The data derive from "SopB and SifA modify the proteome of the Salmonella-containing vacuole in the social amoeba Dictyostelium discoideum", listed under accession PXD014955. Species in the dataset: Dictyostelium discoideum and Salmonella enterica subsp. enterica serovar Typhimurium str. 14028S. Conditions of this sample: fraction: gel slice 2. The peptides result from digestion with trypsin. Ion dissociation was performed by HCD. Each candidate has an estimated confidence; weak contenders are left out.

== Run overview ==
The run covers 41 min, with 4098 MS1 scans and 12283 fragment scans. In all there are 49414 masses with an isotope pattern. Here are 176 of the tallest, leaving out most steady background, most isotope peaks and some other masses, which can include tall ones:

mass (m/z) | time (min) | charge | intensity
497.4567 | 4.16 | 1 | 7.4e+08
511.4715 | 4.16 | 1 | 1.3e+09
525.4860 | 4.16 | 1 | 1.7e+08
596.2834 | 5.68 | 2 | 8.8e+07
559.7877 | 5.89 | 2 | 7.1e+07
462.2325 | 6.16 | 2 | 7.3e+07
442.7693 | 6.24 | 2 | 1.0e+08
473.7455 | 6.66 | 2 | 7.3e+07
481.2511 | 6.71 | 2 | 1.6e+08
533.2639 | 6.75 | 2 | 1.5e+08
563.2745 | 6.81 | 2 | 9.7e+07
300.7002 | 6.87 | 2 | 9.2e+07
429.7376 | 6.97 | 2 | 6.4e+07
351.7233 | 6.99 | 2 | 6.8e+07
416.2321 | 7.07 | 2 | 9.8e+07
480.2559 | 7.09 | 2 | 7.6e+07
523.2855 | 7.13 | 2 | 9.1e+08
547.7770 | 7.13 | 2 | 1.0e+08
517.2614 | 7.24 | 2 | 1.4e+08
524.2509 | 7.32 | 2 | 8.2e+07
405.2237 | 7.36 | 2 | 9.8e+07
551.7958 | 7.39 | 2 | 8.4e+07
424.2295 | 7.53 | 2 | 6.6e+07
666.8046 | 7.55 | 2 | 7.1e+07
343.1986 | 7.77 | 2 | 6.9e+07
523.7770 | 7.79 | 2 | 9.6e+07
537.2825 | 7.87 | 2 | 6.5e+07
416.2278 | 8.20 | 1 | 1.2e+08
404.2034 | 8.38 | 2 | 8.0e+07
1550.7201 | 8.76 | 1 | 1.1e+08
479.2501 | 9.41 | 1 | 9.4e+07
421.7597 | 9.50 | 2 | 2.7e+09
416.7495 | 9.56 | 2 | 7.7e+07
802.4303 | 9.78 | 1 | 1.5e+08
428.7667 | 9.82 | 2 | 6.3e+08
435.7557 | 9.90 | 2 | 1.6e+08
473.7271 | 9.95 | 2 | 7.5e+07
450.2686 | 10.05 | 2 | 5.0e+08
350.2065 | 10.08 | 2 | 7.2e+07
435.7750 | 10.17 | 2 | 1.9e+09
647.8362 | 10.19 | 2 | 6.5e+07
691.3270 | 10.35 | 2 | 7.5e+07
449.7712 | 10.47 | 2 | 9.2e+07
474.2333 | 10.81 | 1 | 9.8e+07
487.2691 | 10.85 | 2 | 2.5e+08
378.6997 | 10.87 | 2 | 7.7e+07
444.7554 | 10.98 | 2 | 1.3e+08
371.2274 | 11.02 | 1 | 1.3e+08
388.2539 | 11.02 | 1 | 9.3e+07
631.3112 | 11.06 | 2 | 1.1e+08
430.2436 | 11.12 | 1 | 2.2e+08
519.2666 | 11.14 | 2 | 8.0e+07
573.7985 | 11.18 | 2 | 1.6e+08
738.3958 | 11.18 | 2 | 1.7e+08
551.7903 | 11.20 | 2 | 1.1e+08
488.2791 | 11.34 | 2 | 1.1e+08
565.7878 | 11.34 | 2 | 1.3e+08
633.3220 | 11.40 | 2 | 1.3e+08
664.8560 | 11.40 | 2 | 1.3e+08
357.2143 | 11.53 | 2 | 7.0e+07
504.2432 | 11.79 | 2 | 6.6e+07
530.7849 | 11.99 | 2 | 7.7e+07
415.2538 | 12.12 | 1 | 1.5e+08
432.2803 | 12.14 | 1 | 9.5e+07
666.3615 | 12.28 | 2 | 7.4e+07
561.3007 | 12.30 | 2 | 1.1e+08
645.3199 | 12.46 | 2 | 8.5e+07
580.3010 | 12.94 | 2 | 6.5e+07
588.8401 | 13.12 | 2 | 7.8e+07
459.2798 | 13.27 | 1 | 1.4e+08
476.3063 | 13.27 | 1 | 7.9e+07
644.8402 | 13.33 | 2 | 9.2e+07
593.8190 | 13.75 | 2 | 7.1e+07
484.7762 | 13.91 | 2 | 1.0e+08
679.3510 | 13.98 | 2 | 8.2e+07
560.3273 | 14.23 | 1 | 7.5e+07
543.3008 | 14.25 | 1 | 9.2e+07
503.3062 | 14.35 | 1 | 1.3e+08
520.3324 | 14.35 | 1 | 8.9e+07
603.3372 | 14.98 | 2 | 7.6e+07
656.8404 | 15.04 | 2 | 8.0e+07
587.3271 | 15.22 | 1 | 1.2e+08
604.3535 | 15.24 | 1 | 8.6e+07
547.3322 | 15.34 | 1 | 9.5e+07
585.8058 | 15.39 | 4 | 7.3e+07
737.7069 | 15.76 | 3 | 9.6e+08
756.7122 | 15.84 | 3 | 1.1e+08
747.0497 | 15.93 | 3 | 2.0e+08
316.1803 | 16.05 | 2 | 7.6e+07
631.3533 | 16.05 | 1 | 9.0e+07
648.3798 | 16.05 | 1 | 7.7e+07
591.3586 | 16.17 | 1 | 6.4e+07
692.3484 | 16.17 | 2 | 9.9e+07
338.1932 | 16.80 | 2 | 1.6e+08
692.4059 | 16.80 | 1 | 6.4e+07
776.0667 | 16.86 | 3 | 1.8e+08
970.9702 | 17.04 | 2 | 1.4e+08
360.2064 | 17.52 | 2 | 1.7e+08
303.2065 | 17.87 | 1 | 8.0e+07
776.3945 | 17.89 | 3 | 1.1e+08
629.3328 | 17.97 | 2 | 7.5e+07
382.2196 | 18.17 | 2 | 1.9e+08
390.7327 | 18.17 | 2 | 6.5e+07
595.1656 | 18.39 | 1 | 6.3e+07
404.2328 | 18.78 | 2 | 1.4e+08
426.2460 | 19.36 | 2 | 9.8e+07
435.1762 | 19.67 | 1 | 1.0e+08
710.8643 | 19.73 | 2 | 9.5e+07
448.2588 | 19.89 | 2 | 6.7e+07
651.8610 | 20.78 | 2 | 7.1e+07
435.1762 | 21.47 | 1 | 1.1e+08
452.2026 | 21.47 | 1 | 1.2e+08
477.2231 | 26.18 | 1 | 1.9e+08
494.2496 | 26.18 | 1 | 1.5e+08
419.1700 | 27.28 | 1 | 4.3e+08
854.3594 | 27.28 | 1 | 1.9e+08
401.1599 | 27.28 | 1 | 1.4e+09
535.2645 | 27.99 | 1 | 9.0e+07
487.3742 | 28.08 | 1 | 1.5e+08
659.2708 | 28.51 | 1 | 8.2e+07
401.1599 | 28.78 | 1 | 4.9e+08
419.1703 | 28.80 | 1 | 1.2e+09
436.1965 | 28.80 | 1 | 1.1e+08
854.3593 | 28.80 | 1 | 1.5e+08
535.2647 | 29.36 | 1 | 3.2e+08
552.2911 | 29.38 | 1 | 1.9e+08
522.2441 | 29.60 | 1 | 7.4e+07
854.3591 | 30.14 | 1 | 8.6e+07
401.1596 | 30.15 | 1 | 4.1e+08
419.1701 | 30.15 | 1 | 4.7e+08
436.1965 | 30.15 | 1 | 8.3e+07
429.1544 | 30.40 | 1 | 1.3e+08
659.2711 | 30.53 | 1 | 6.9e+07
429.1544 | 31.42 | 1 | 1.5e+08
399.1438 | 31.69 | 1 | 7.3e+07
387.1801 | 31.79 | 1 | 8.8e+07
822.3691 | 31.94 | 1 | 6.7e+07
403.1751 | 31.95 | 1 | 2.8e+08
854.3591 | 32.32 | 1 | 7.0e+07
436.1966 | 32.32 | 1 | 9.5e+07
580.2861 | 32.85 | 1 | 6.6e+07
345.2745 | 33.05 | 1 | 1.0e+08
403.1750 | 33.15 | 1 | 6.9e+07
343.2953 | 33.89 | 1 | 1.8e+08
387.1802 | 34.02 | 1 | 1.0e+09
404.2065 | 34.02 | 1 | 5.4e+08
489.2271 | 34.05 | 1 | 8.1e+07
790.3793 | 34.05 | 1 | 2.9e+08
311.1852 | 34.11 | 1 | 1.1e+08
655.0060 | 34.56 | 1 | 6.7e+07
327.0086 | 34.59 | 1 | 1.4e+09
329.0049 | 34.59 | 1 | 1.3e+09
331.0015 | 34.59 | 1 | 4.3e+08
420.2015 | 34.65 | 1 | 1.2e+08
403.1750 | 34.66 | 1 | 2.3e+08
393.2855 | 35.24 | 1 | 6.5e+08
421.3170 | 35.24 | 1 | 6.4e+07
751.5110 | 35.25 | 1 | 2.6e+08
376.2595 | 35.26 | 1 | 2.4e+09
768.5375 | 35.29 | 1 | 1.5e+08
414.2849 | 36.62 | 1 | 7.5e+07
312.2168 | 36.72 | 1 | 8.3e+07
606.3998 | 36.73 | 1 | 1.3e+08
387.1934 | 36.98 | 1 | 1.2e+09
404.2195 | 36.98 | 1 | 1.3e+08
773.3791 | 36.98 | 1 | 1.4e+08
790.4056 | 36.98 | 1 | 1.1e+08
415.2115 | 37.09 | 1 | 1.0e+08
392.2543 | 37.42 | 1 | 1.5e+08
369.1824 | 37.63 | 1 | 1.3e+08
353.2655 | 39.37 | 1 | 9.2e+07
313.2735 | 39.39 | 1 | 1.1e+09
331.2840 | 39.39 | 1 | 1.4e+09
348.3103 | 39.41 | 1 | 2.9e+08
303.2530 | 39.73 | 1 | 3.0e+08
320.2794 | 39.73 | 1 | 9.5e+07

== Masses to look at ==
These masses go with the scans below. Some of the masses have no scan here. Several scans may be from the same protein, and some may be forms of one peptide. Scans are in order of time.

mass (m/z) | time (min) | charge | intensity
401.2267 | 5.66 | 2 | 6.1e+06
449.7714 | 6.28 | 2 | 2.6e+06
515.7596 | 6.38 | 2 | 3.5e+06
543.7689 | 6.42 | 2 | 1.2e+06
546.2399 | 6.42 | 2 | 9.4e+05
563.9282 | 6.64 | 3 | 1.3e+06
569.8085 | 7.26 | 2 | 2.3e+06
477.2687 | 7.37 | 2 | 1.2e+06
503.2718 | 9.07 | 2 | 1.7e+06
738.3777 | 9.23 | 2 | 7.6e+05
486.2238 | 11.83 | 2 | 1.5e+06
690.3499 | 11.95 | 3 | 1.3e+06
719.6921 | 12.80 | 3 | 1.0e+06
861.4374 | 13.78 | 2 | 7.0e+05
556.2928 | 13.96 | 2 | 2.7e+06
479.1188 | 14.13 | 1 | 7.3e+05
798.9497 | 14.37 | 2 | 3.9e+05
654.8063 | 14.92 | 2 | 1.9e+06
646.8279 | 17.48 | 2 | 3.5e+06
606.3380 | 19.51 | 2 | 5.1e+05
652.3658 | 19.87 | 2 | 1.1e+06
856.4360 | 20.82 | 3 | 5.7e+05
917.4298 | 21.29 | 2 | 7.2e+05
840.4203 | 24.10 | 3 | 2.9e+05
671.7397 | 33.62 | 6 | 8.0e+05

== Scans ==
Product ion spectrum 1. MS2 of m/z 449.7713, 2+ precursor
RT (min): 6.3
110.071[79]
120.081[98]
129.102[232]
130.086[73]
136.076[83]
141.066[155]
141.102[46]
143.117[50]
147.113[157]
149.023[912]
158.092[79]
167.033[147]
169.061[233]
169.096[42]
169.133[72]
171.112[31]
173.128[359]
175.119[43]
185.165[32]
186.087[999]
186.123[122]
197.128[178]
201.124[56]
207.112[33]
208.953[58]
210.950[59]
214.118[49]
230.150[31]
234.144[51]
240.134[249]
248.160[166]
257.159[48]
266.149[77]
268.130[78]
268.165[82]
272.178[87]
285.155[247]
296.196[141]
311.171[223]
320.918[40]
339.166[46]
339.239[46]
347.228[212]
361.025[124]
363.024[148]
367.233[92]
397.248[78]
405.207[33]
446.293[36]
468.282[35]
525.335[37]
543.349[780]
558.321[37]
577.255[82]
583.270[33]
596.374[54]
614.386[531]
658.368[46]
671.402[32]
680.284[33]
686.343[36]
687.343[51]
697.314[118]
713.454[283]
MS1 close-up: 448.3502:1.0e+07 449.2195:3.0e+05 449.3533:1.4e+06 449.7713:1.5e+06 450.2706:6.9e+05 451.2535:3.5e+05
Identified fragments: y1 147.11, y2 248.16, y3 347.23, y4 446.29, y5 543.35, y5 2+ 272.18, y6 614.39, y7 713.45, b2 186.09, b3 285.16, y1-H2O 129.10, y1-NH3 130.09, y2-H2O 230.15, y5-H2O 525.34, y6-H2O 596.37, b2-NH3 169.06, b3-NH3 268.13, b4-NH3 339.17, a2 158.09, a3 257.16, internal AP-CO 141.10, internal VA-CO 143.12, internal AP 169.10, internal PV-CO 169.13, internal VA 171.11, internal VT-CO 173.13, internal NV-CO 186.12, internal PV 197.13, internal VT 201.12, internal NV 214.12, internal VAP 268.17, internal PVV 296.20, internal VAPV 367.23
Best candidate: ANVAPVVTK
Estimated confidence: very strong

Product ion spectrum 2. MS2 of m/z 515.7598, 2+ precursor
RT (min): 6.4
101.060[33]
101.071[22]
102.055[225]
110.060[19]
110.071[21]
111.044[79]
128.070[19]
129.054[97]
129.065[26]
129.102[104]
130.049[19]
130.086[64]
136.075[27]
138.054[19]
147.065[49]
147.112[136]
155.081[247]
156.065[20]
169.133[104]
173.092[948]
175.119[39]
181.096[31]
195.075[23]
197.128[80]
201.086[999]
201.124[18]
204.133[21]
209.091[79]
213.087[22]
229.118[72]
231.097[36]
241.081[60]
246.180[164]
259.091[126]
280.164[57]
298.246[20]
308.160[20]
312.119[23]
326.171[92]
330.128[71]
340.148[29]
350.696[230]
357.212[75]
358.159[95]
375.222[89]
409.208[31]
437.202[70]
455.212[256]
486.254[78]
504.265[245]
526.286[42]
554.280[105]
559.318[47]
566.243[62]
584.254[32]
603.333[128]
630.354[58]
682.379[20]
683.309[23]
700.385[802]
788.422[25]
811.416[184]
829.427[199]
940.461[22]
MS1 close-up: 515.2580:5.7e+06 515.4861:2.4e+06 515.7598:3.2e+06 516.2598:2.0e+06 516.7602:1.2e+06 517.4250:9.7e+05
Identified fragments: y1 147.11, y2 246.18, y3 375.22, y4 504.27, y5 603.33, y6 700.39, y6 2+ 350.70, y7 829.43, b2 201.09, b3 330.13, y1-H2O 129.10, y1-NH3 130.09, y3-H2O 357.21, y4-H2O 486.25, y6-H2O 682.38, y7-H2O 811.42, y8-H2O 940.46, b3-H2O 312.12, a2 173.09, internal PV-CO 169.13, internal PV 197.13, internal VE-CO 201.12, internal VE 229.12, internal EE-CO 231.10, internal EE-H2O 241.08, internal EE 259.09, internal EPV-H2O 308.16, internal EPV 326.17, internal VEE-H2O 340.15, internal VEE 358.16, internal EEPV 455.21, internal PVEEV 554.28, imm(E) 102.06
Best candidate: AEEPVEEVK selected as M+1
Estimated confidence: very strong

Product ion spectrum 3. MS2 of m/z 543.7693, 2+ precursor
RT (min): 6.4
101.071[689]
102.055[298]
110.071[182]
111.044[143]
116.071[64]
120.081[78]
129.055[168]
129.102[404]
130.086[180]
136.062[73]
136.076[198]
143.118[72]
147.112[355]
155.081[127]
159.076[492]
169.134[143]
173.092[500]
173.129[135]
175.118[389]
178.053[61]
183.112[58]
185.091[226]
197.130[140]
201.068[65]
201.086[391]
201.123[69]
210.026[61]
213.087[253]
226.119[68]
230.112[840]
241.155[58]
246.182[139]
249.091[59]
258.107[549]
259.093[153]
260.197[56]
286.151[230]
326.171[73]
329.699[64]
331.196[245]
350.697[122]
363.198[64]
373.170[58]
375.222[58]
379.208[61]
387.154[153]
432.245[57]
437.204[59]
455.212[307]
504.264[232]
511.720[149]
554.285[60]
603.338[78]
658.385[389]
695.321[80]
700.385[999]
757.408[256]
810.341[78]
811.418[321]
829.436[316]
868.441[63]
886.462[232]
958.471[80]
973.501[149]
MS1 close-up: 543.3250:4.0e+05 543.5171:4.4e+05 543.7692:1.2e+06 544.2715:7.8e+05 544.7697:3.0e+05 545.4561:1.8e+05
Identified fragments: y1 147.11, y2 246.18, y3 375.22, y4 504.26, y5 603.34, y6 700.39, y6 2+ 350.70, y7 829.44, y8 958.47, b2 258.11, b3 387.15, y1-H2O 129.10, y1-NH3 130.09, y7-H2O 811.42, a1 101.07, a2 230.11, internal EPV 326.17, internal EEPV 455.21, internal PVEEV 554.29, imm(E) 102.06
Best candidate: [+57.0215]-AEEPVEEVK
Estimated confidence: moderate
Not ruled out: AE[+57.0215]EPVEEVK [very weak]
The peaks do not settle the modification site.

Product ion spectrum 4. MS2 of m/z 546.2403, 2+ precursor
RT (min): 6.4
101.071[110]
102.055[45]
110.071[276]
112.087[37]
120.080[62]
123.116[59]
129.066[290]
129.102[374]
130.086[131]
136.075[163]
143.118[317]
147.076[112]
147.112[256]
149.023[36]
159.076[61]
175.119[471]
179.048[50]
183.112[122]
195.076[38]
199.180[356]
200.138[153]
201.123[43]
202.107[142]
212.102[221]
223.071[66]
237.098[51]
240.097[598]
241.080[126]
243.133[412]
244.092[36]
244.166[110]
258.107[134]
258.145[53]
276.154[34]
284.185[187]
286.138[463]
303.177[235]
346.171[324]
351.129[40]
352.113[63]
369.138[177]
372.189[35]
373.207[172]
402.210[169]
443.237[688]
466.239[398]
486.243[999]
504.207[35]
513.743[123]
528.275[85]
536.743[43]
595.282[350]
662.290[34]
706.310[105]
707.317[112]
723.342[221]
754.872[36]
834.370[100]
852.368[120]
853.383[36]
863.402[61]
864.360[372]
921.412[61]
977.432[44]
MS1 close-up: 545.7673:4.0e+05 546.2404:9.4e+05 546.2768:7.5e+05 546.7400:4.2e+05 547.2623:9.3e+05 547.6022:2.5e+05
Identified fragments: y1 175.12, y2 303.18, y3 466.24, y4 595.28, y5 723.34, b2 240.10, b3 369.14, y5-NH3 706.31, y6-H2O 834.37, b2-NH3 223.07, b3-H2O 351.13, b3-NH3 352.11, a2 212.10, imm(Q) 101.07, imm(E) 102.06, imm(R-NH3) 112.09, imm(Y) 136.08
Best candidate: [-17.0265]-QQEQEYQR
Estimated confidence: very strong

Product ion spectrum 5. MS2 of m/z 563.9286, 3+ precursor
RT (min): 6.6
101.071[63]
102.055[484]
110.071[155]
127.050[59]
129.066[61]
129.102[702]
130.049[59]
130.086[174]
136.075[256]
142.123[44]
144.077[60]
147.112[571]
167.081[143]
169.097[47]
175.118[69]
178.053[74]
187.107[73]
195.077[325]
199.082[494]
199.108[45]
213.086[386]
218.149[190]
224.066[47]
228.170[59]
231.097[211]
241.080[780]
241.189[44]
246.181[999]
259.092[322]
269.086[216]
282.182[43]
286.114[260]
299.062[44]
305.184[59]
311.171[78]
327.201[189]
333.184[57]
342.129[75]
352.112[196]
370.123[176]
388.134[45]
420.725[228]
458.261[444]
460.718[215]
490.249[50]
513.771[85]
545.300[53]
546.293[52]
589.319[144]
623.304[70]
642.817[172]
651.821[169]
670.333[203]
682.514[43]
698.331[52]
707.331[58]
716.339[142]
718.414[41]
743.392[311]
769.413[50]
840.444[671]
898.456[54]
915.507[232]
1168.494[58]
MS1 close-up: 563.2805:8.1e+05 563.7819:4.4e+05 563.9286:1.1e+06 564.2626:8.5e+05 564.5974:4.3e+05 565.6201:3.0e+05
Identified fragments: y1 147.11, y2 246.18, y4 490.25, y5 589.32, y8 915.51, y8 2+ 458.26, y11 2+ 651.82, y12 2+ 716.34, b2 259.09, b3 388.13, y1-H2O 129.10, y1-NH3 130.09, y2-H2O 228.17, y9-H2O 2+ 513.77, y11-H2O 2+ 642.82, y12-H2O 2+ 707.33, b2-H2O 241.08, b3-H2O 370.12, a1 102.06, a2 231.10, internal PT 199.11, internal PTK 327.20
Best candidate: EEEEEEPTKVEDVK
Estimated confidence: very strong

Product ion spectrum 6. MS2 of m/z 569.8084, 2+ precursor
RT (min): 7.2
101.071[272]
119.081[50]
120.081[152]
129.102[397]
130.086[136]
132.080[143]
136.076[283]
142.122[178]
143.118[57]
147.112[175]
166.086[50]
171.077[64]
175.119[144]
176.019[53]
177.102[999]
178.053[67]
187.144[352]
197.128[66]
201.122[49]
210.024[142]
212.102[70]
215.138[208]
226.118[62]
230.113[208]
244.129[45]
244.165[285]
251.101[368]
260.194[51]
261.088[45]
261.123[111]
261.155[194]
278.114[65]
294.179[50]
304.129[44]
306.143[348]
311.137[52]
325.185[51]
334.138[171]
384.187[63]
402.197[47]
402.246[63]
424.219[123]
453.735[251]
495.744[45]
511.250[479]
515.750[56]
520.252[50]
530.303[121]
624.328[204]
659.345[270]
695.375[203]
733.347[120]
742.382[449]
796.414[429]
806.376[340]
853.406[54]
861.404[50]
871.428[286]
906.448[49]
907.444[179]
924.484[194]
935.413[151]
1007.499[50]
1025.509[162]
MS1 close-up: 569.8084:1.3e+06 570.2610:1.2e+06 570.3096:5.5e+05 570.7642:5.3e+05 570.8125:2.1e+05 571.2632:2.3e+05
Identified fragments: y1 147.11, y2 261.16, y3 424.22, y4 511.25, y5 624.33, y6 695.38, y7 796.41, y8 924.48, y9 1025.51, b2 215.14, y1-H2O 129.10, y1-NH3 130.09, y2-NH3 244.13, y8-NH3 907.44, y8-H2O 2+ 453.74, y9-H2O 1007.50, b2-H2O 197.13, b3-H2O 325.19, a2 187.14, internal TQTA 402.20, imm(Q) 101.07, imm(Y) 136.08
Best candidate: ITQTAISYNK
Estimated confidence: very strong

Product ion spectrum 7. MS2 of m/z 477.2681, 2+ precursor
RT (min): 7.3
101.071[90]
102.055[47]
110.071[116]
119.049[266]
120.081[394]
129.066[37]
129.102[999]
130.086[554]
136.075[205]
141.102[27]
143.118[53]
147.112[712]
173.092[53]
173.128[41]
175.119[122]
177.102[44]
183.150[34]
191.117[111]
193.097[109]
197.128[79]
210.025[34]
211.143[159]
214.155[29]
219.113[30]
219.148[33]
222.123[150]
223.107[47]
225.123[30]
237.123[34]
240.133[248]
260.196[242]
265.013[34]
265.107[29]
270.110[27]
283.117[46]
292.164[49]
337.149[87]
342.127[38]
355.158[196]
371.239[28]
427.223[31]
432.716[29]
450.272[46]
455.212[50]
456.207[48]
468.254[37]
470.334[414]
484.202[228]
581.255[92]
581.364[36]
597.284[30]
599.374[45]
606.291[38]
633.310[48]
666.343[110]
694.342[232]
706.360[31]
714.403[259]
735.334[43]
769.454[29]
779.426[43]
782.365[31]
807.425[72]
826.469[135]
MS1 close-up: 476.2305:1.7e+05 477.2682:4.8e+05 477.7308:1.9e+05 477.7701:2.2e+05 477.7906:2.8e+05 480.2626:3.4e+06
Identified fragments: y1 147.11, y2 260.20, y4 470.33, y5 599.37, y6 714.40, b2 240.13, b3 355.16, b4 484.20, b5 581.26, b6 694.34, b7 807.43, y1-H2O 129.10, y1-NH3 130.09, y5-H2O 581.36, b2-H2O 222.12, b2-NH3 223.11, b3-H2O 337.15, a4 456.21, a6 666.34, a7 779.43, internal PL-CO 183.15, internal PL 211.14, internal DEP 342.13, internal DEPL 455.21, imm(Q) 101.07, imm(E) 102.06
Best candidate: [-17.0265]-QKDEPLIK
Estimated confidence: very strong

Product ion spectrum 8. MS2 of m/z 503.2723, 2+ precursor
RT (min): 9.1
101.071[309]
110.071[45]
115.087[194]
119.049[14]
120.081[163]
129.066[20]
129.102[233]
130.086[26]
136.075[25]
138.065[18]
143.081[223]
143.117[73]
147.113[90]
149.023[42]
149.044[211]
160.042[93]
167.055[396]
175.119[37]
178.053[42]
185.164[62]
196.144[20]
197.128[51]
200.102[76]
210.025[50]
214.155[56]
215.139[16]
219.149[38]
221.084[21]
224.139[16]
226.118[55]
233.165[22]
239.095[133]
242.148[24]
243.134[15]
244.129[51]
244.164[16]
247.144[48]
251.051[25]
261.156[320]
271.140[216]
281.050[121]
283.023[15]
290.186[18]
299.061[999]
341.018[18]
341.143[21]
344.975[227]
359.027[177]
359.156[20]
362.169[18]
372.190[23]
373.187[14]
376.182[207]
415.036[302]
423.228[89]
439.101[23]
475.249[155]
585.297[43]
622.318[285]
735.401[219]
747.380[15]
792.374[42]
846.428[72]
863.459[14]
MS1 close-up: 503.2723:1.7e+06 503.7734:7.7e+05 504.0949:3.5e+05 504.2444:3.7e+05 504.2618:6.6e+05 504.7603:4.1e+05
Identified fragments: y1 147.11, y2 261.16, y3 376.18, y4 475.25, y5 622.32, y6 735.40, y7 863.46, b2 143.08, b3 271.14, y1-H2O 129.10, y1-NH3 130.09, y2-NH3 244.13, y3-NH3 359.16, y7-NH3 846.43, y7-H2O 2+ 423.23, a2 115.09, internal FVD 362.17, imm(Q) 101.07, imm(F) 120.08
Best candidate: AAQLFVDNK
Estimated confidence: very strong

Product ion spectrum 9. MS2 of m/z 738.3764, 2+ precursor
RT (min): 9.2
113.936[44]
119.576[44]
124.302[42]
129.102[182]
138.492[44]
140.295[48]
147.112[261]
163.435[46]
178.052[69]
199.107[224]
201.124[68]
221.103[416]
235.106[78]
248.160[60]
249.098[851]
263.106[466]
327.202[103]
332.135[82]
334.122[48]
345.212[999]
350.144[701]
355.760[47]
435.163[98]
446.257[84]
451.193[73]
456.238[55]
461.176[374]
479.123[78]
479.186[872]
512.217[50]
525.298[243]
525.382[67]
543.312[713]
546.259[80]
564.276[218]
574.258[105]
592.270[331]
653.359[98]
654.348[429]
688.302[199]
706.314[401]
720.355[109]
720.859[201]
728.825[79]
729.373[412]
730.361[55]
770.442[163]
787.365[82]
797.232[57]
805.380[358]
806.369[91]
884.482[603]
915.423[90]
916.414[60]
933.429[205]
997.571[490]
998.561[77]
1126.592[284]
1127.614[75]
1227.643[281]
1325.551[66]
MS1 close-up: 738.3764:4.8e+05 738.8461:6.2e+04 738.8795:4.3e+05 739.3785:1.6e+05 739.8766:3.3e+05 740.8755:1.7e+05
Identified fragments: y1 147.11, y2 248.16, y3 345.21, y4 446.26, y5 543.31, y7 770.44, y8 884.48, y9 997.57, y11 1227.64, b2 249.10, b3 350.14, b4 479.19, b5 592.27, b6 706.31, b7 805.38, b8 933.43, y1-H2O 129.10, y3-H2O 327.20, y5-H2O 525.30, y6-H2O 653.36, y6-NH3 654.35, b3-H2O 332.14, b4-H2O 461.18, b5-H2O 574.26, b6-H2O 688.30, b7-H2O 787.37, b8-H2O 915.42, b8-NH3 916.41, a2 221.10, a4 451.19, a5 564.28, precursor-H2O 2+ 729.37, internal PT 199.11
Best candidate: [-17.0265]-QHTEINVQPTPTK
Estimated confidence: very strong

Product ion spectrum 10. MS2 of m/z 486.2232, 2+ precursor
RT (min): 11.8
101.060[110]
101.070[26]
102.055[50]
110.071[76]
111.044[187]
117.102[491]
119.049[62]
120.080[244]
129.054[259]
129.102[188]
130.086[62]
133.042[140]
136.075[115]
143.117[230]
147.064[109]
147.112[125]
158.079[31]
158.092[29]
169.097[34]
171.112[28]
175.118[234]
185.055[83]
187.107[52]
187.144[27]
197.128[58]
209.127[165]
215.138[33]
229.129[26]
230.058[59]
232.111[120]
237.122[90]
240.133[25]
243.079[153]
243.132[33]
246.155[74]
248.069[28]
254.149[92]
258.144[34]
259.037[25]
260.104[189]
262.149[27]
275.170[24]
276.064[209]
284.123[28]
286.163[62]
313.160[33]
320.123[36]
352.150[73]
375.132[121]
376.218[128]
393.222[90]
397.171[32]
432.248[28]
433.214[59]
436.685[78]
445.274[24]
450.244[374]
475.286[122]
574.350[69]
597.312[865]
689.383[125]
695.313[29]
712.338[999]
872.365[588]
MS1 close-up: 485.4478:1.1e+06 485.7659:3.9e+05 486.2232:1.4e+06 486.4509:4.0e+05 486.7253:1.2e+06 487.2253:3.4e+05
Identified fragments: y1 175.12, y2 246.16, y3 393.22, y4 450.24, y5 597.31, y6 712.34, y7 872.37, y7 2+ 436.69, b2 260.10, b3 375.13, y1-NH3 158.09, y2-NH3 229.13, y4-NH3 433.21, y6-NH3 695.31, a2 232.11, internal C[+57.0215]D-CO 248.07, internal C[+57.0215]D 276.06, internal DFG 320.12, imm(F) 120.08, imm(C(cam)) 133.04
Best candidate: VC[+57.0215]DFGFAR
Estimated confidence: very strong

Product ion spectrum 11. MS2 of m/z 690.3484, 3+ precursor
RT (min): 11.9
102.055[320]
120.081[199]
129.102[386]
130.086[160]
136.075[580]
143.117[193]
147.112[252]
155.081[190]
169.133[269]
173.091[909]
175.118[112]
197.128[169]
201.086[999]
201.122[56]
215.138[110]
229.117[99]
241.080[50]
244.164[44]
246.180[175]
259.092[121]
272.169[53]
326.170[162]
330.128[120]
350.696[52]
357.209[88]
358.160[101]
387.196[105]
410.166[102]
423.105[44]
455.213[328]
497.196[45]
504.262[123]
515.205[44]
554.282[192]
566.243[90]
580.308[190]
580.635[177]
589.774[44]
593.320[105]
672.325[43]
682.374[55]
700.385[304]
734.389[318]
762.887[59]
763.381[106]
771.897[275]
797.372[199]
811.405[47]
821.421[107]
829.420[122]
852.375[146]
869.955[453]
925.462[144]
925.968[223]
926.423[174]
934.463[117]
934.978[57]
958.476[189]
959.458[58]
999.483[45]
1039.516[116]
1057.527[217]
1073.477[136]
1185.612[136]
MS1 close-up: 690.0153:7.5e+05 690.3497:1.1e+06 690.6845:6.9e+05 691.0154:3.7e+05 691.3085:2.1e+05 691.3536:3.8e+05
Identified fragments: y1 147.11, y2 246.18, y4 504.26, y6 700.39, y6 2+ 350.70, y7 829.42, y8 958.48, y9 1057.53, y10 2+ 593.32, y13 2+ 771.90, y14 2+ 821.42, y15 2+ 869.96, y15 3+ 580.31, y16 2+ 934.46, b2 201.09, b3 330.13, y1-H2O 129.10, y1-NH3 130.09, y3-H2O 357.21, y6-H2O 682.37, y7-H2O 811.41, y9-H2O 1039.52, y13-H2O 2+ 762.89, y13-NH3 2+ 763.38, y16-H2O 2+ 925.46, y16-NH3 2+ 925.97, a2 173.09, internal PV-CO 169.13, internal PV 197.13, internal VE-CO 201.12, internal VE 229.12, internal EE-H2O 241.08, internal EE 259.09, internal EPV 326.17, internal VEE 358.16, internal EEPV 455.21, internal PVEEV 554.28, imm(E) 102.06
Best candidate: AEEPVEEVKVEEPVEEVK selected as M+1
Estimated confidence: very strong

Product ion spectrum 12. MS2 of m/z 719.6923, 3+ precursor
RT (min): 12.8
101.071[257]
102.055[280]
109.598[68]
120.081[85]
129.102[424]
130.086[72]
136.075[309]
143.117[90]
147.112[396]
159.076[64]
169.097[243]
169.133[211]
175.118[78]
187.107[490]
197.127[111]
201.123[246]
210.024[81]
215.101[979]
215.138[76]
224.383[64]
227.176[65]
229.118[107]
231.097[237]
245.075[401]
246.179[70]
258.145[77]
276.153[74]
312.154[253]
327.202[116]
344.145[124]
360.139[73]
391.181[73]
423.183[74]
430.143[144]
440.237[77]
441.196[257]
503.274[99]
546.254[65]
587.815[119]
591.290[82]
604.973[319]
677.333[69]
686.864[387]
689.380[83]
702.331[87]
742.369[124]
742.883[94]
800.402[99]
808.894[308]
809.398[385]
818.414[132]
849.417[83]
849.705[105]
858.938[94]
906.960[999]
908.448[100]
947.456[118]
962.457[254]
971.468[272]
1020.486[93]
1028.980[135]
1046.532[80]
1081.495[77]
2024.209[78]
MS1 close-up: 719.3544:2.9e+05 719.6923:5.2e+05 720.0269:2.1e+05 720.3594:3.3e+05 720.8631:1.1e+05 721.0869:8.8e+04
Identified fragments: y1 147.11, y2 246.18, y4 503.27, y6 689.38, y7 818.41, y8 947.46, y9 1046.53, y10 2+ 587.82, y12 2+ 686.86, y14 2+ 808.89, y16 2+ 906.96, y16 3+ 604.97, y17 2+ 971.47, y18 2+ 1028.98, b2 215.10, b3 344.15, b4 441.20, y1-H2O 129.10, y1-NH3 130.09, y7-H2O 800.40, y13-H2O 2+ 742.37, y13-NH3 2+ 742.88, y15-H2O 2+ 849.42, y17-H2O 2+ 962.46, y18-NH3 2+ 1020.49, b4-H2O 423.18, a2 187.11, internal PV-CO 169.13, internal PV 197.13, internal VE-CO 201.12, internal VE 229.12, internal DE 245.08, internal PVD 312.15, internal PTK 327.20, imm(Q) 101.07, imm(E) 102.06, y14 2+ isotope 809.40
Best candidate: VDEPVDEPTKVEESVEQVK selected as M+1
Estimated confidence: very strong

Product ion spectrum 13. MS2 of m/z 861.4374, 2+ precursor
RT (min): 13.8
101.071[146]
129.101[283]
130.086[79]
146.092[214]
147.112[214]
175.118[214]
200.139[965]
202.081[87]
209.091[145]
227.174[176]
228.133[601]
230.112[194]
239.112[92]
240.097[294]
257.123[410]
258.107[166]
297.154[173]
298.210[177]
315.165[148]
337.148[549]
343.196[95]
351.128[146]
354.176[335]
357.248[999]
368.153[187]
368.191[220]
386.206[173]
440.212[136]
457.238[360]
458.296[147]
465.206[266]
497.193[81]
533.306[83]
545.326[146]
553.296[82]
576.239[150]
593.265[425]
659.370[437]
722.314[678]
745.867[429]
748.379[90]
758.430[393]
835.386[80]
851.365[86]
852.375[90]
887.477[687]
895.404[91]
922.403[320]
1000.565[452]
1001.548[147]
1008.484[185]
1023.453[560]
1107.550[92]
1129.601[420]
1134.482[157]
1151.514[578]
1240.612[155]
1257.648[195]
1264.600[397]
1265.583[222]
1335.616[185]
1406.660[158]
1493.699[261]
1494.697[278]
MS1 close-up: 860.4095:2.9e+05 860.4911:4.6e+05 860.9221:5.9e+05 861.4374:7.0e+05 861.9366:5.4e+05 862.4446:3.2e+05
Identified fragments: y1 147.11, y3 357.25, y4 458.30, y5 545.33, y6 659.37, y7 758.43, y8 887.48, y9 1000.57, y10 1129.60, y11 1257.65, b2 209.09, b3 337.15, b4 465.21, b5 593.27, b6 722.31, b7 835.39, y1-H2O 129.10, y1-NH3 130.09, y13-H2O 2+ 748.38, b5-NH3 576.24, internal NS 202.08, internal QE-CO 230.11, internal QE-H2O 240.10, internal QQ 257.12, internal QE 258.11, internal PQQ 354.18, imm(Q) 101.07
Best candidate: [-17.0265]-QPQQQEIEVNSTPIK
Estimated confidence: very strong

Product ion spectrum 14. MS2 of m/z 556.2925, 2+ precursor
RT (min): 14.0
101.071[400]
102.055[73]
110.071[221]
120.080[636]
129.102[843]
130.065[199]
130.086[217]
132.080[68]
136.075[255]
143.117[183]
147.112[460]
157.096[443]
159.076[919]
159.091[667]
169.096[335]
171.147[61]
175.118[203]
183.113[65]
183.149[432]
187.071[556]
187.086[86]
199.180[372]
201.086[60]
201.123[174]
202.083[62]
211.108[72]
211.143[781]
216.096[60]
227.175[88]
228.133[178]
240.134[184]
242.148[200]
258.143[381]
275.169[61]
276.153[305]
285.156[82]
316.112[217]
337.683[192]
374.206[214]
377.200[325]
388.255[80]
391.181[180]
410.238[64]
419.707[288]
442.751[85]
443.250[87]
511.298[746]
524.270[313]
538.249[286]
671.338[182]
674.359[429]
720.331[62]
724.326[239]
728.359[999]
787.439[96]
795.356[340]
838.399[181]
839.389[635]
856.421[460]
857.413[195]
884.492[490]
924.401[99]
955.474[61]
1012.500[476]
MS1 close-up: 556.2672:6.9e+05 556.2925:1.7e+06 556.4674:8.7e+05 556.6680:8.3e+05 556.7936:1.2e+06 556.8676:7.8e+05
Identified fragments: y1 147.11, y2 276.15, y3 377.20, y4 524.27, y5 671.34, y6 728.36, y7 856.42, y8 955.47, y9 1012.50, b2 157.10, y1-NH3 130.09, y2-H2O 258.14, y7-H2O 838.40, y7-NH3 839.39, y7-H2O 2+ 419.71, a2 129.10, internal GVQ 285.16, imm(Q) 101.07, imm(E) 102.06, imm(F) 120.08
Best candidate: VGVQGFFTEK
Estimated confidence: very strong

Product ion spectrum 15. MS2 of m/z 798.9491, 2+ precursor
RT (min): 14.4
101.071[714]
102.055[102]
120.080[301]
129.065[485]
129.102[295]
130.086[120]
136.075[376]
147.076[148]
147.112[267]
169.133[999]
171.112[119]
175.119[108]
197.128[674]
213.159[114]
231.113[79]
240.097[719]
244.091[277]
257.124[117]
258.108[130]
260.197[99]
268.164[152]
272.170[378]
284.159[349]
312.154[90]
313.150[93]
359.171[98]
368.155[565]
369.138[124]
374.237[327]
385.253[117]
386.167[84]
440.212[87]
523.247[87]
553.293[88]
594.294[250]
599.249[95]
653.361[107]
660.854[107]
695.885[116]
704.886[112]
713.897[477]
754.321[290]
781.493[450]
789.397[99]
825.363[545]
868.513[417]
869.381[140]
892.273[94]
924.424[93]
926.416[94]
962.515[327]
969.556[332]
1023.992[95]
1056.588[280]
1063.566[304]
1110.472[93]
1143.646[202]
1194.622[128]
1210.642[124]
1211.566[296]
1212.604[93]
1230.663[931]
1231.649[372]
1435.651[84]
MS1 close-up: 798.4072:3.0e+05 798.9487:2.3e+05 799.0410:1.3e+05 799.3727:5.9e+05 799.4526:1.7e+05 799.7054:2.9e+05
Identified fragments: y1 175.12, y2 272.17, y3 385.25, y7 781.49, y8 868.51, y9 969.56, y10 1056.59, y11 1143.65, y12 1230.66, y14 2+ 713.90, b2 171.11, b3 268.16, y14-H2O 2+ 704.89, b13-H2O 1194.62, internal PVS 284.16
Best candidate: VAPVSSSTSPISVIPR
Estimated confidence: very strong

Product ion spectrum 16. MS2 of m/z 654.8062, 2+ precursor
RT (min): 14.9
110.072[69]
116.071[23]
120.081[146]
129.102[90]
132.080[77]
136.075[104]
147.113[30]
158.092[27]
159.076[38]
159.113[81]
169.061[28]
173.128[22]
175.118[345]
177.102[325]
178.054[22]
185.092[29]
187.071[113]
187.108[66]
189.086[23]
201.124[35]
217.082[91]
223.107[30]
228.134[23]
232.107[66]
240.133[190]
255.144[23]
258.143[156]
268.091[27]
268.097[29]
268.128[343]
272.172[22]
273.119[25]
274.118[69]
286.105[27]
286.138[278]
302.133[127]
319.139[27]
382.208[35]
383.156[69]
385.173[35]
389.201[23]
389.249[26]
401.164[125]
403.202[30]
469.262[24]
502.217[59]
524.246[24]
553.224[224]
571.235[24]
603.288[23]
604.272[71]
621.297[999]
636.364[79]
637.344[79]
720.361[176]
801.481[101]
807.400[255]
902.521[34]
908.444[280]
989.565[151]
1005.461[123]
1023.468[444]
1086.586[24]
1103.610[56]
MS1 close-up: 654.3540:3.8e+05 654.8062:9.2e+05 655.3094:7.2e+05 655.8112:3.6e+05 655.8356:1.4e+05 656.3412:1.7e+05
Identified fragments: y1 175.12, y4 524.25, y5 621.30, y6 720.36, y7 807.40, y8 908.44, y9 1023.47, b2 187.07, b3 286.14, b4 401.16, b5 502.22, y1-NH3 158.09, y2-NH3 273.12, y5-H2O 603.29, y5-NH3 604.27, y9-H2O 1005.46, b2-H2O 169.06, b3-H2O 268.13, b4-H2O 383.16, b6-H2O 571.24, a2 159.08, a3 258.14, internal SV-CO 159.11, internal PS 185.09, internal SV 187.11, internal TS 189.09, internal DT 217.08, internal SVD 302.13, imm(F) 120.08
Best candidate: [+42.0106]-GSVDTSVPSFDR
Estimated confidence: very strong

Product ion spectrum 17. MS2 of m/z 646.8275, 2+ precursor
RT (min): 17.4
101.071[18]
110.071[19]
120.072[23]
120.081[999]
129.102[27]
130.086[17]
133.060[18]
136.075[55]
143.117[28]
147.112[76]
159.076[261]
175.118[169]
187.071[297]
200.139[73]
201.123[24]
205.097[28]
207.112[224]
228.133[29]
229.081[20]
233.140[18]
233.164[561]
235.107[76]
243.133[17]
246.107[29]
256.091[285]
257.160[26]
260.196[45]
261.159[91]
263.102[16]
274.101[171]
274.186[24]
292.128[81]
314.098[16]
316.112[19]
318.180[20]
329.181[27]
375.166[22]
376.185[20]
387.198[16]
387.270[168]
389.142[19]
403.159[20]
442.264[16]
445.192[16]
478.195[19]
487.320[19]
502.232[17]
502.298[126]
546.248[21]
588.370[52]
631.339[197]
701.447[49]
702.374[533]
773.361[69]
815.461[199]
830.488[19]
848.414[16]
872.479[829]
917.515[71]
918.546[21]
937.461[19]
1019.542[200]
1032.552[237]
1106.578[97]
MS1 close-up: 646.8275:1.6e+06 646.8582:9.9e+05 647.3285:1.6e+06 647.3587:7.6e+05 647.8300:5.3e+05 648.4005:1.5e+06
Identified fragments: y1 175.12, y2 274.19, y3 387.27, y4 502.30, y5 631.34, y6 702.37, y7 815.46, y8 872.48, y9 1019.54, y10 1106.58, b2 187.07, b3 274.10, b5 478.20, y2-NH3 257.16, b3-H2O 256.09, b4-H2O 403.16, a2 159.08, a3 246.11, internal FG 205.10, internal SF-CO 207.11, internal SF 235.11, internal SFG 292.13, internal AED 316.11, internal FGL 318.18, imm(F) 120.08
Best candidate: DASFGLAEDIVR
Estimated confidence: very strong

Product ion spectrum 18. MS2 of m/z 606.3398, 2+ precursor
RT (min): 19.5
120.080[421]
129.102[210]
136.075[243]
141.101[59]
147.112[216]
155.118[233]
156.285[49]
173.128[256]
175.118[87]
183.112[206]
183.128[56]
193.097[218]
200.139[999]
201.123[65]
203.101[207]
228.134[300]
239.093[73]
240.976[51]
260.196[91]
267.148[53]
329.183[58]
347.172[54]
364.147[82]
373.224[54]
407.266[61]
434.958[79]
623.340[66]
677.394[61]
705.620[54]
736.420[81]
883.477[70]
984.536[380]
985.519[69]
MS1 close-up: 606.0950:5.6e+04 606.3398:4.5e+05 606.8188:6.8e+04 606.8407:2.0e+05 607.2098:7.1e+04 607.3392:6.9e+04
Identified fragments: y1 147.11, y2 260.20, y3 407.27, y5 623.34, y6 736.42, y7 883.48, y8 984.54, b2 228.13, b3 329.18, y1-H2O 129.10, a2 200.14, internal IS-CO 173.13, internal IS-H2O 183.11, internal IS 201.12, internal SEF 364.15, imm(F) 120.08
Best candidate: NITFISEFIK
Estimated confidence: very strong

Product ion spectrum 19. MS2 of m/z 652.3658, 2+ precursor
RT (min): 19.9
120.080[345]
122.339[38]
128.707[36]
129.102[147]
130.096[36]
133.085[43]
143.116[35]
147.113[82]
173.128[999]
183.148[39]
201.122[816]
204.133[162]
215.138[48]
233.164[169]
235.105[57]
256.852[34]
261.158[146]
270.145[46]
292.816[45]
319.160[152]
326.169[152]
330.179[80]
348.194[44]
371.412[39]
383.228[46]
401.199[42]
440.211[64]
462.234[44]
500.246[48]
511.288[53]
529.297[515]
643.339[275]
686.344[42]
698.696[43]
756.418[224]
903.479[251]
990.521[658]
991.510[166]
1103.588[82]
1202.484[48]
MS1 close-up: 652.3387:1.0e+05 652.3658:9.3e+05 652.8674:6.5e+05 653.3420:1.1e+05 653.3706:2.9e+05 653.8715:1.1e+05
Identified fragments: y1 147.11, y2 204.13, y3 319.16, y5 529.30, y6 643.34, y7 756.42, y9 990.52, b2 201.12, y1-H2O 129.10, y5-H2O 511.29, b4-H2O 383.23, a2 173.13, internal FI-CO 233.16, internal SF 235.11, internal FI 261.16, internal PLD 326.17, internal NPLD 440.21, internal SFIN 462.23, imm(F) 120.08
Best candidate: SLISFINPLDGK
Estimated confidence: very strong

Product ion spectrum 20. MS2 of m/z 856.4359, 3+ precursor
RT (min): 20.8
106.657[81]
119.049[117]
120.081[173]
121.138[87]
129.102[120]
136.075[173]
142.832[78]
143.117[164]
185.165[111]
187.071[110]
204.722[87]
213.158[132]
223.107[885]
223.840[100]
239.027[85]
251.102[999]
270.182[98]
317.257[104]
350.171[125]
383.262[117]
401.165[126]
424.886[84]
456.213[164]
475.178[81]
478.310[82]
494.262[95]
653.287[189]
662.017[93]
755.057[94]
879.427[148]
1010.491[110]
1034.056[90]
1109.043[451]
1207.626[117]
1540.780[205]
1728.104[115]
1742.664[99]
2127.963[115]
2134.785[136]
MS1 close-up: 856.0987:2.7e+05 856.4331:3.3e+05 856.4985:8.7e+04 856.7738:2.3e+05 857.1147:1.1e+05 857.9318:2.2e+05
Identified fragments: y6 653.29, y11 1207.63, y14 1540.78, y20 2+ 1109.04, b2 251.10, b3 350.17, y1-H2O 129.10, a2 223.11, internal VI-CO 185.17, internal VI 213.16, internal PSTD 401.17, imm(Y) 136.08
Best candidate: SYVPSTDLYPHVISQLISTAC[+57.0215]SK selected as M+1
Estimated confidence: weak

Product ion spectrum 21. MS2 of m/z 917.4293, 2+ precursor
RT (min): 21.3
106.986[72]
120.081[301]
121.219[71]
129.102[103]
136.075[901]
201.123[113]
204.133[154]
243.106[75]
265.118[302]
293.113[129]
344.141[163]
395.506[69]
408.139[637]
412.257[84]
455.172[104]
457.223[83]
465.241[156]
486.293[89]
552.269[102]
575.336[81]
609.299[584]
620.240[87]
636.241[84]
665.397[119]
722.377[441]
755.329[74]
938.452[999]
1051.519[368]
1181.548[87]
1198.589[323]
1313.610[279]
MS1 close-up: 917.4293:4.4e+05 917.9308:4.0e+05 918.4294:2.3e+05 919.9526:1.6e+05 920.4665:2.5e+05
Identified fragments: y2 204.13, y5 465.24, y6 552.27, y7 609.30, y8 722.38, y10 938.45, y11 1051.52, y12 1198.59, y13 1313.61, b2 293.11, b3 408.14, b5 636.24, y1-H2O 129.10, a2 265.12, internal IS 201.12, internal DLD 344.14, imm(F) 120.08, imm(Y) 136.08
Best candidate: YEDLDFISEIGSGGFGK
Estimated confidence: very strong

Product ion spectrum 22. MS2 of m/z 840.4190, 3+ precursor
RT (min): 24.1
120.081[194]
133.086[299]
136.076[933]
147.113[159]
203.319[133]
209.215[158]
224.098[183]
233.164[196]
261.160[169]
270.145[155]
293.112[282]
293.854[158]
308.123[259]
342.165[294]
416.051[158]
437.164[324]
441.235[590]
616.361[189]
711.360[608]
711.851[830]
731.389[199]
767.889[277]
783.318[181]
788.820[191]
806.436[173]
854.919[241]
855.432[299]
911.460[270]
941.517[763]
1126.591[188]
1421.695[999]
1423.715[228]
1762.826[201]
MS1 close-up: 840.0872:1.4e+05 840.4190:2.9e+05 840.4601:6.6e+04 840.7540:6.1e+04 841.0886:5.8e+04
Identified fragments: y1 147.11, y12 1421.70, y12 2+ 711.36, y13 2+ 767.89, y15 2+ 854.92, y16 2+ 911.46, b3 308.12, b4 437.16, internal LF-CO 233.16, internal LF 261.16, internal YE 293.11, imm(F) 120.08, imm(Y) 136.08
Best candidate: SGYELFISSLPDLFEDRPSAFK selected as M+1
Estimated confidence: strong

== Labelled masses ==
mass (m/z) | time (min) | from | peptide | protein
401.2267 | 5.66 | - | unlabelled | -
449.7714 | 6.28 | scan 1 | ANVAPVVTK | sibC
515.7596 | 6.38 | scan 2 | AEEPVEEVK selected as M+1 | kinX
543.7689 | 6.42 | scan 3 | [+57.0215]-AEEPVEEVK (uncertain) | kinX, if the peptide is right
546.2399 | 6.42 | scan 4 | [-17.0265]-QQEQEYQR | kinX
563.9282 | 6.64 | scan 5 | EEEEEEPTKVEDVK | kinX
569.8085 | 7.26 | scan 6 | ITQTAISYNK | eif4g
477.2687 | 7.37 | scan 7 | [-17.0265]-QKDEPLIK | eif4g
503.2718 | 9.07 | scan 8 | AAQLFVDNK | eif4g
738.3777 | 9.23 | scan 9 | [-17.0265]-QHTEINVQPTPTK | kinX
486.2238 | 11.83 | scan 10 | VC[+57.0215]DFGFAR | kinX (or a close relative)
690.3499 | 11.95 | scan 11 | AEEPVEEVKVEEPVEEVK selected as M+1 | kinX
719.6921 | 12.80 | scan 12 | VDEPVDEPTKVEESVEQVK selected as M+1 | kinX
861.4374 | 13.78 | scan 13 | [-17.0265]-QPQQQEIEVNSTPIK | kinX
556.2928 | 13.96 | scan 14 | VGVQGFFTEK | eif4g
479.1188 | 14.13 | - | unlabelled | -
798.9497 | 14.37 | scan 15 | VAPVSSSTSPISVIPR | sibC
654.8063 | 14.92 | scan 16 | [+42.0106]-GSVDTSVPSFDR | kinX
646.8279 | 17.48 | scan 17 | DASFGLAEDIVR | kinX
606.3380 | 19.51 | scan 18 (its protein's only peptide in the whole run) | NITFISEFIK | Eukaryotic initiation factor 4 gamma, middle domain-containing protein (Q54TQ1) (rests on one peptide)
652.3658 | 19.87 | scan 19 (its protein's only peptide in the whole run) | SLISFINPLDGK | ER membrane protein complex subunit 1 (Q552B8) (rests on one peptide)
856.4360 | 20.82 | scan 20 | SYVPSTDLYPHVISQLISTAC[+57.0215]SK selected as M+1 (uncertain) | eif4g, if the peptide is right
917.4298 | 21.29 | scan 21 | YEDLDFISEIGSGGFGK | kinX
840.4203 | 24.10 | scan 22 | SGYELFISSLPDLFEDRPSAFK selected as M+1 | eif4g
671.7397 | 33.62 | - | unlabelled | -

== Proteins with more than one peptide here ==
- Scans 1 and 15: 2 peptides of Integrin beta-like protein C (sibC, Q54JA5). These scans cover residues 994-1009 and 1123-1131 of its 1954 residues.
- Scans 2, 4, 5, 9, 10, 11, 12, 13, 16, 17 and 21: 11 peptides of Probable serine/threonine-protein kinase kinX (kinX, Q23915). These scans cover residues 2-13, 19-35, 162-169, 226-237, 542-549, 664-677, 699-717, 745-762, 1018-1032 and 1051-1063 of its 1094 residues. 1 of the peptides could also come from a close relative. Scan 3 may belong here too.
- Scans 6, 7, 8, 14 and 22: 5 peptides of Eukaryotic translation initiation factor 4 gamma (eif4g, Q553R3). These scans cover residues 1232-1239, 1259-1280, 1334-1352 and 1357-1366 of its 1377 residues. Scan 20 may belong here too.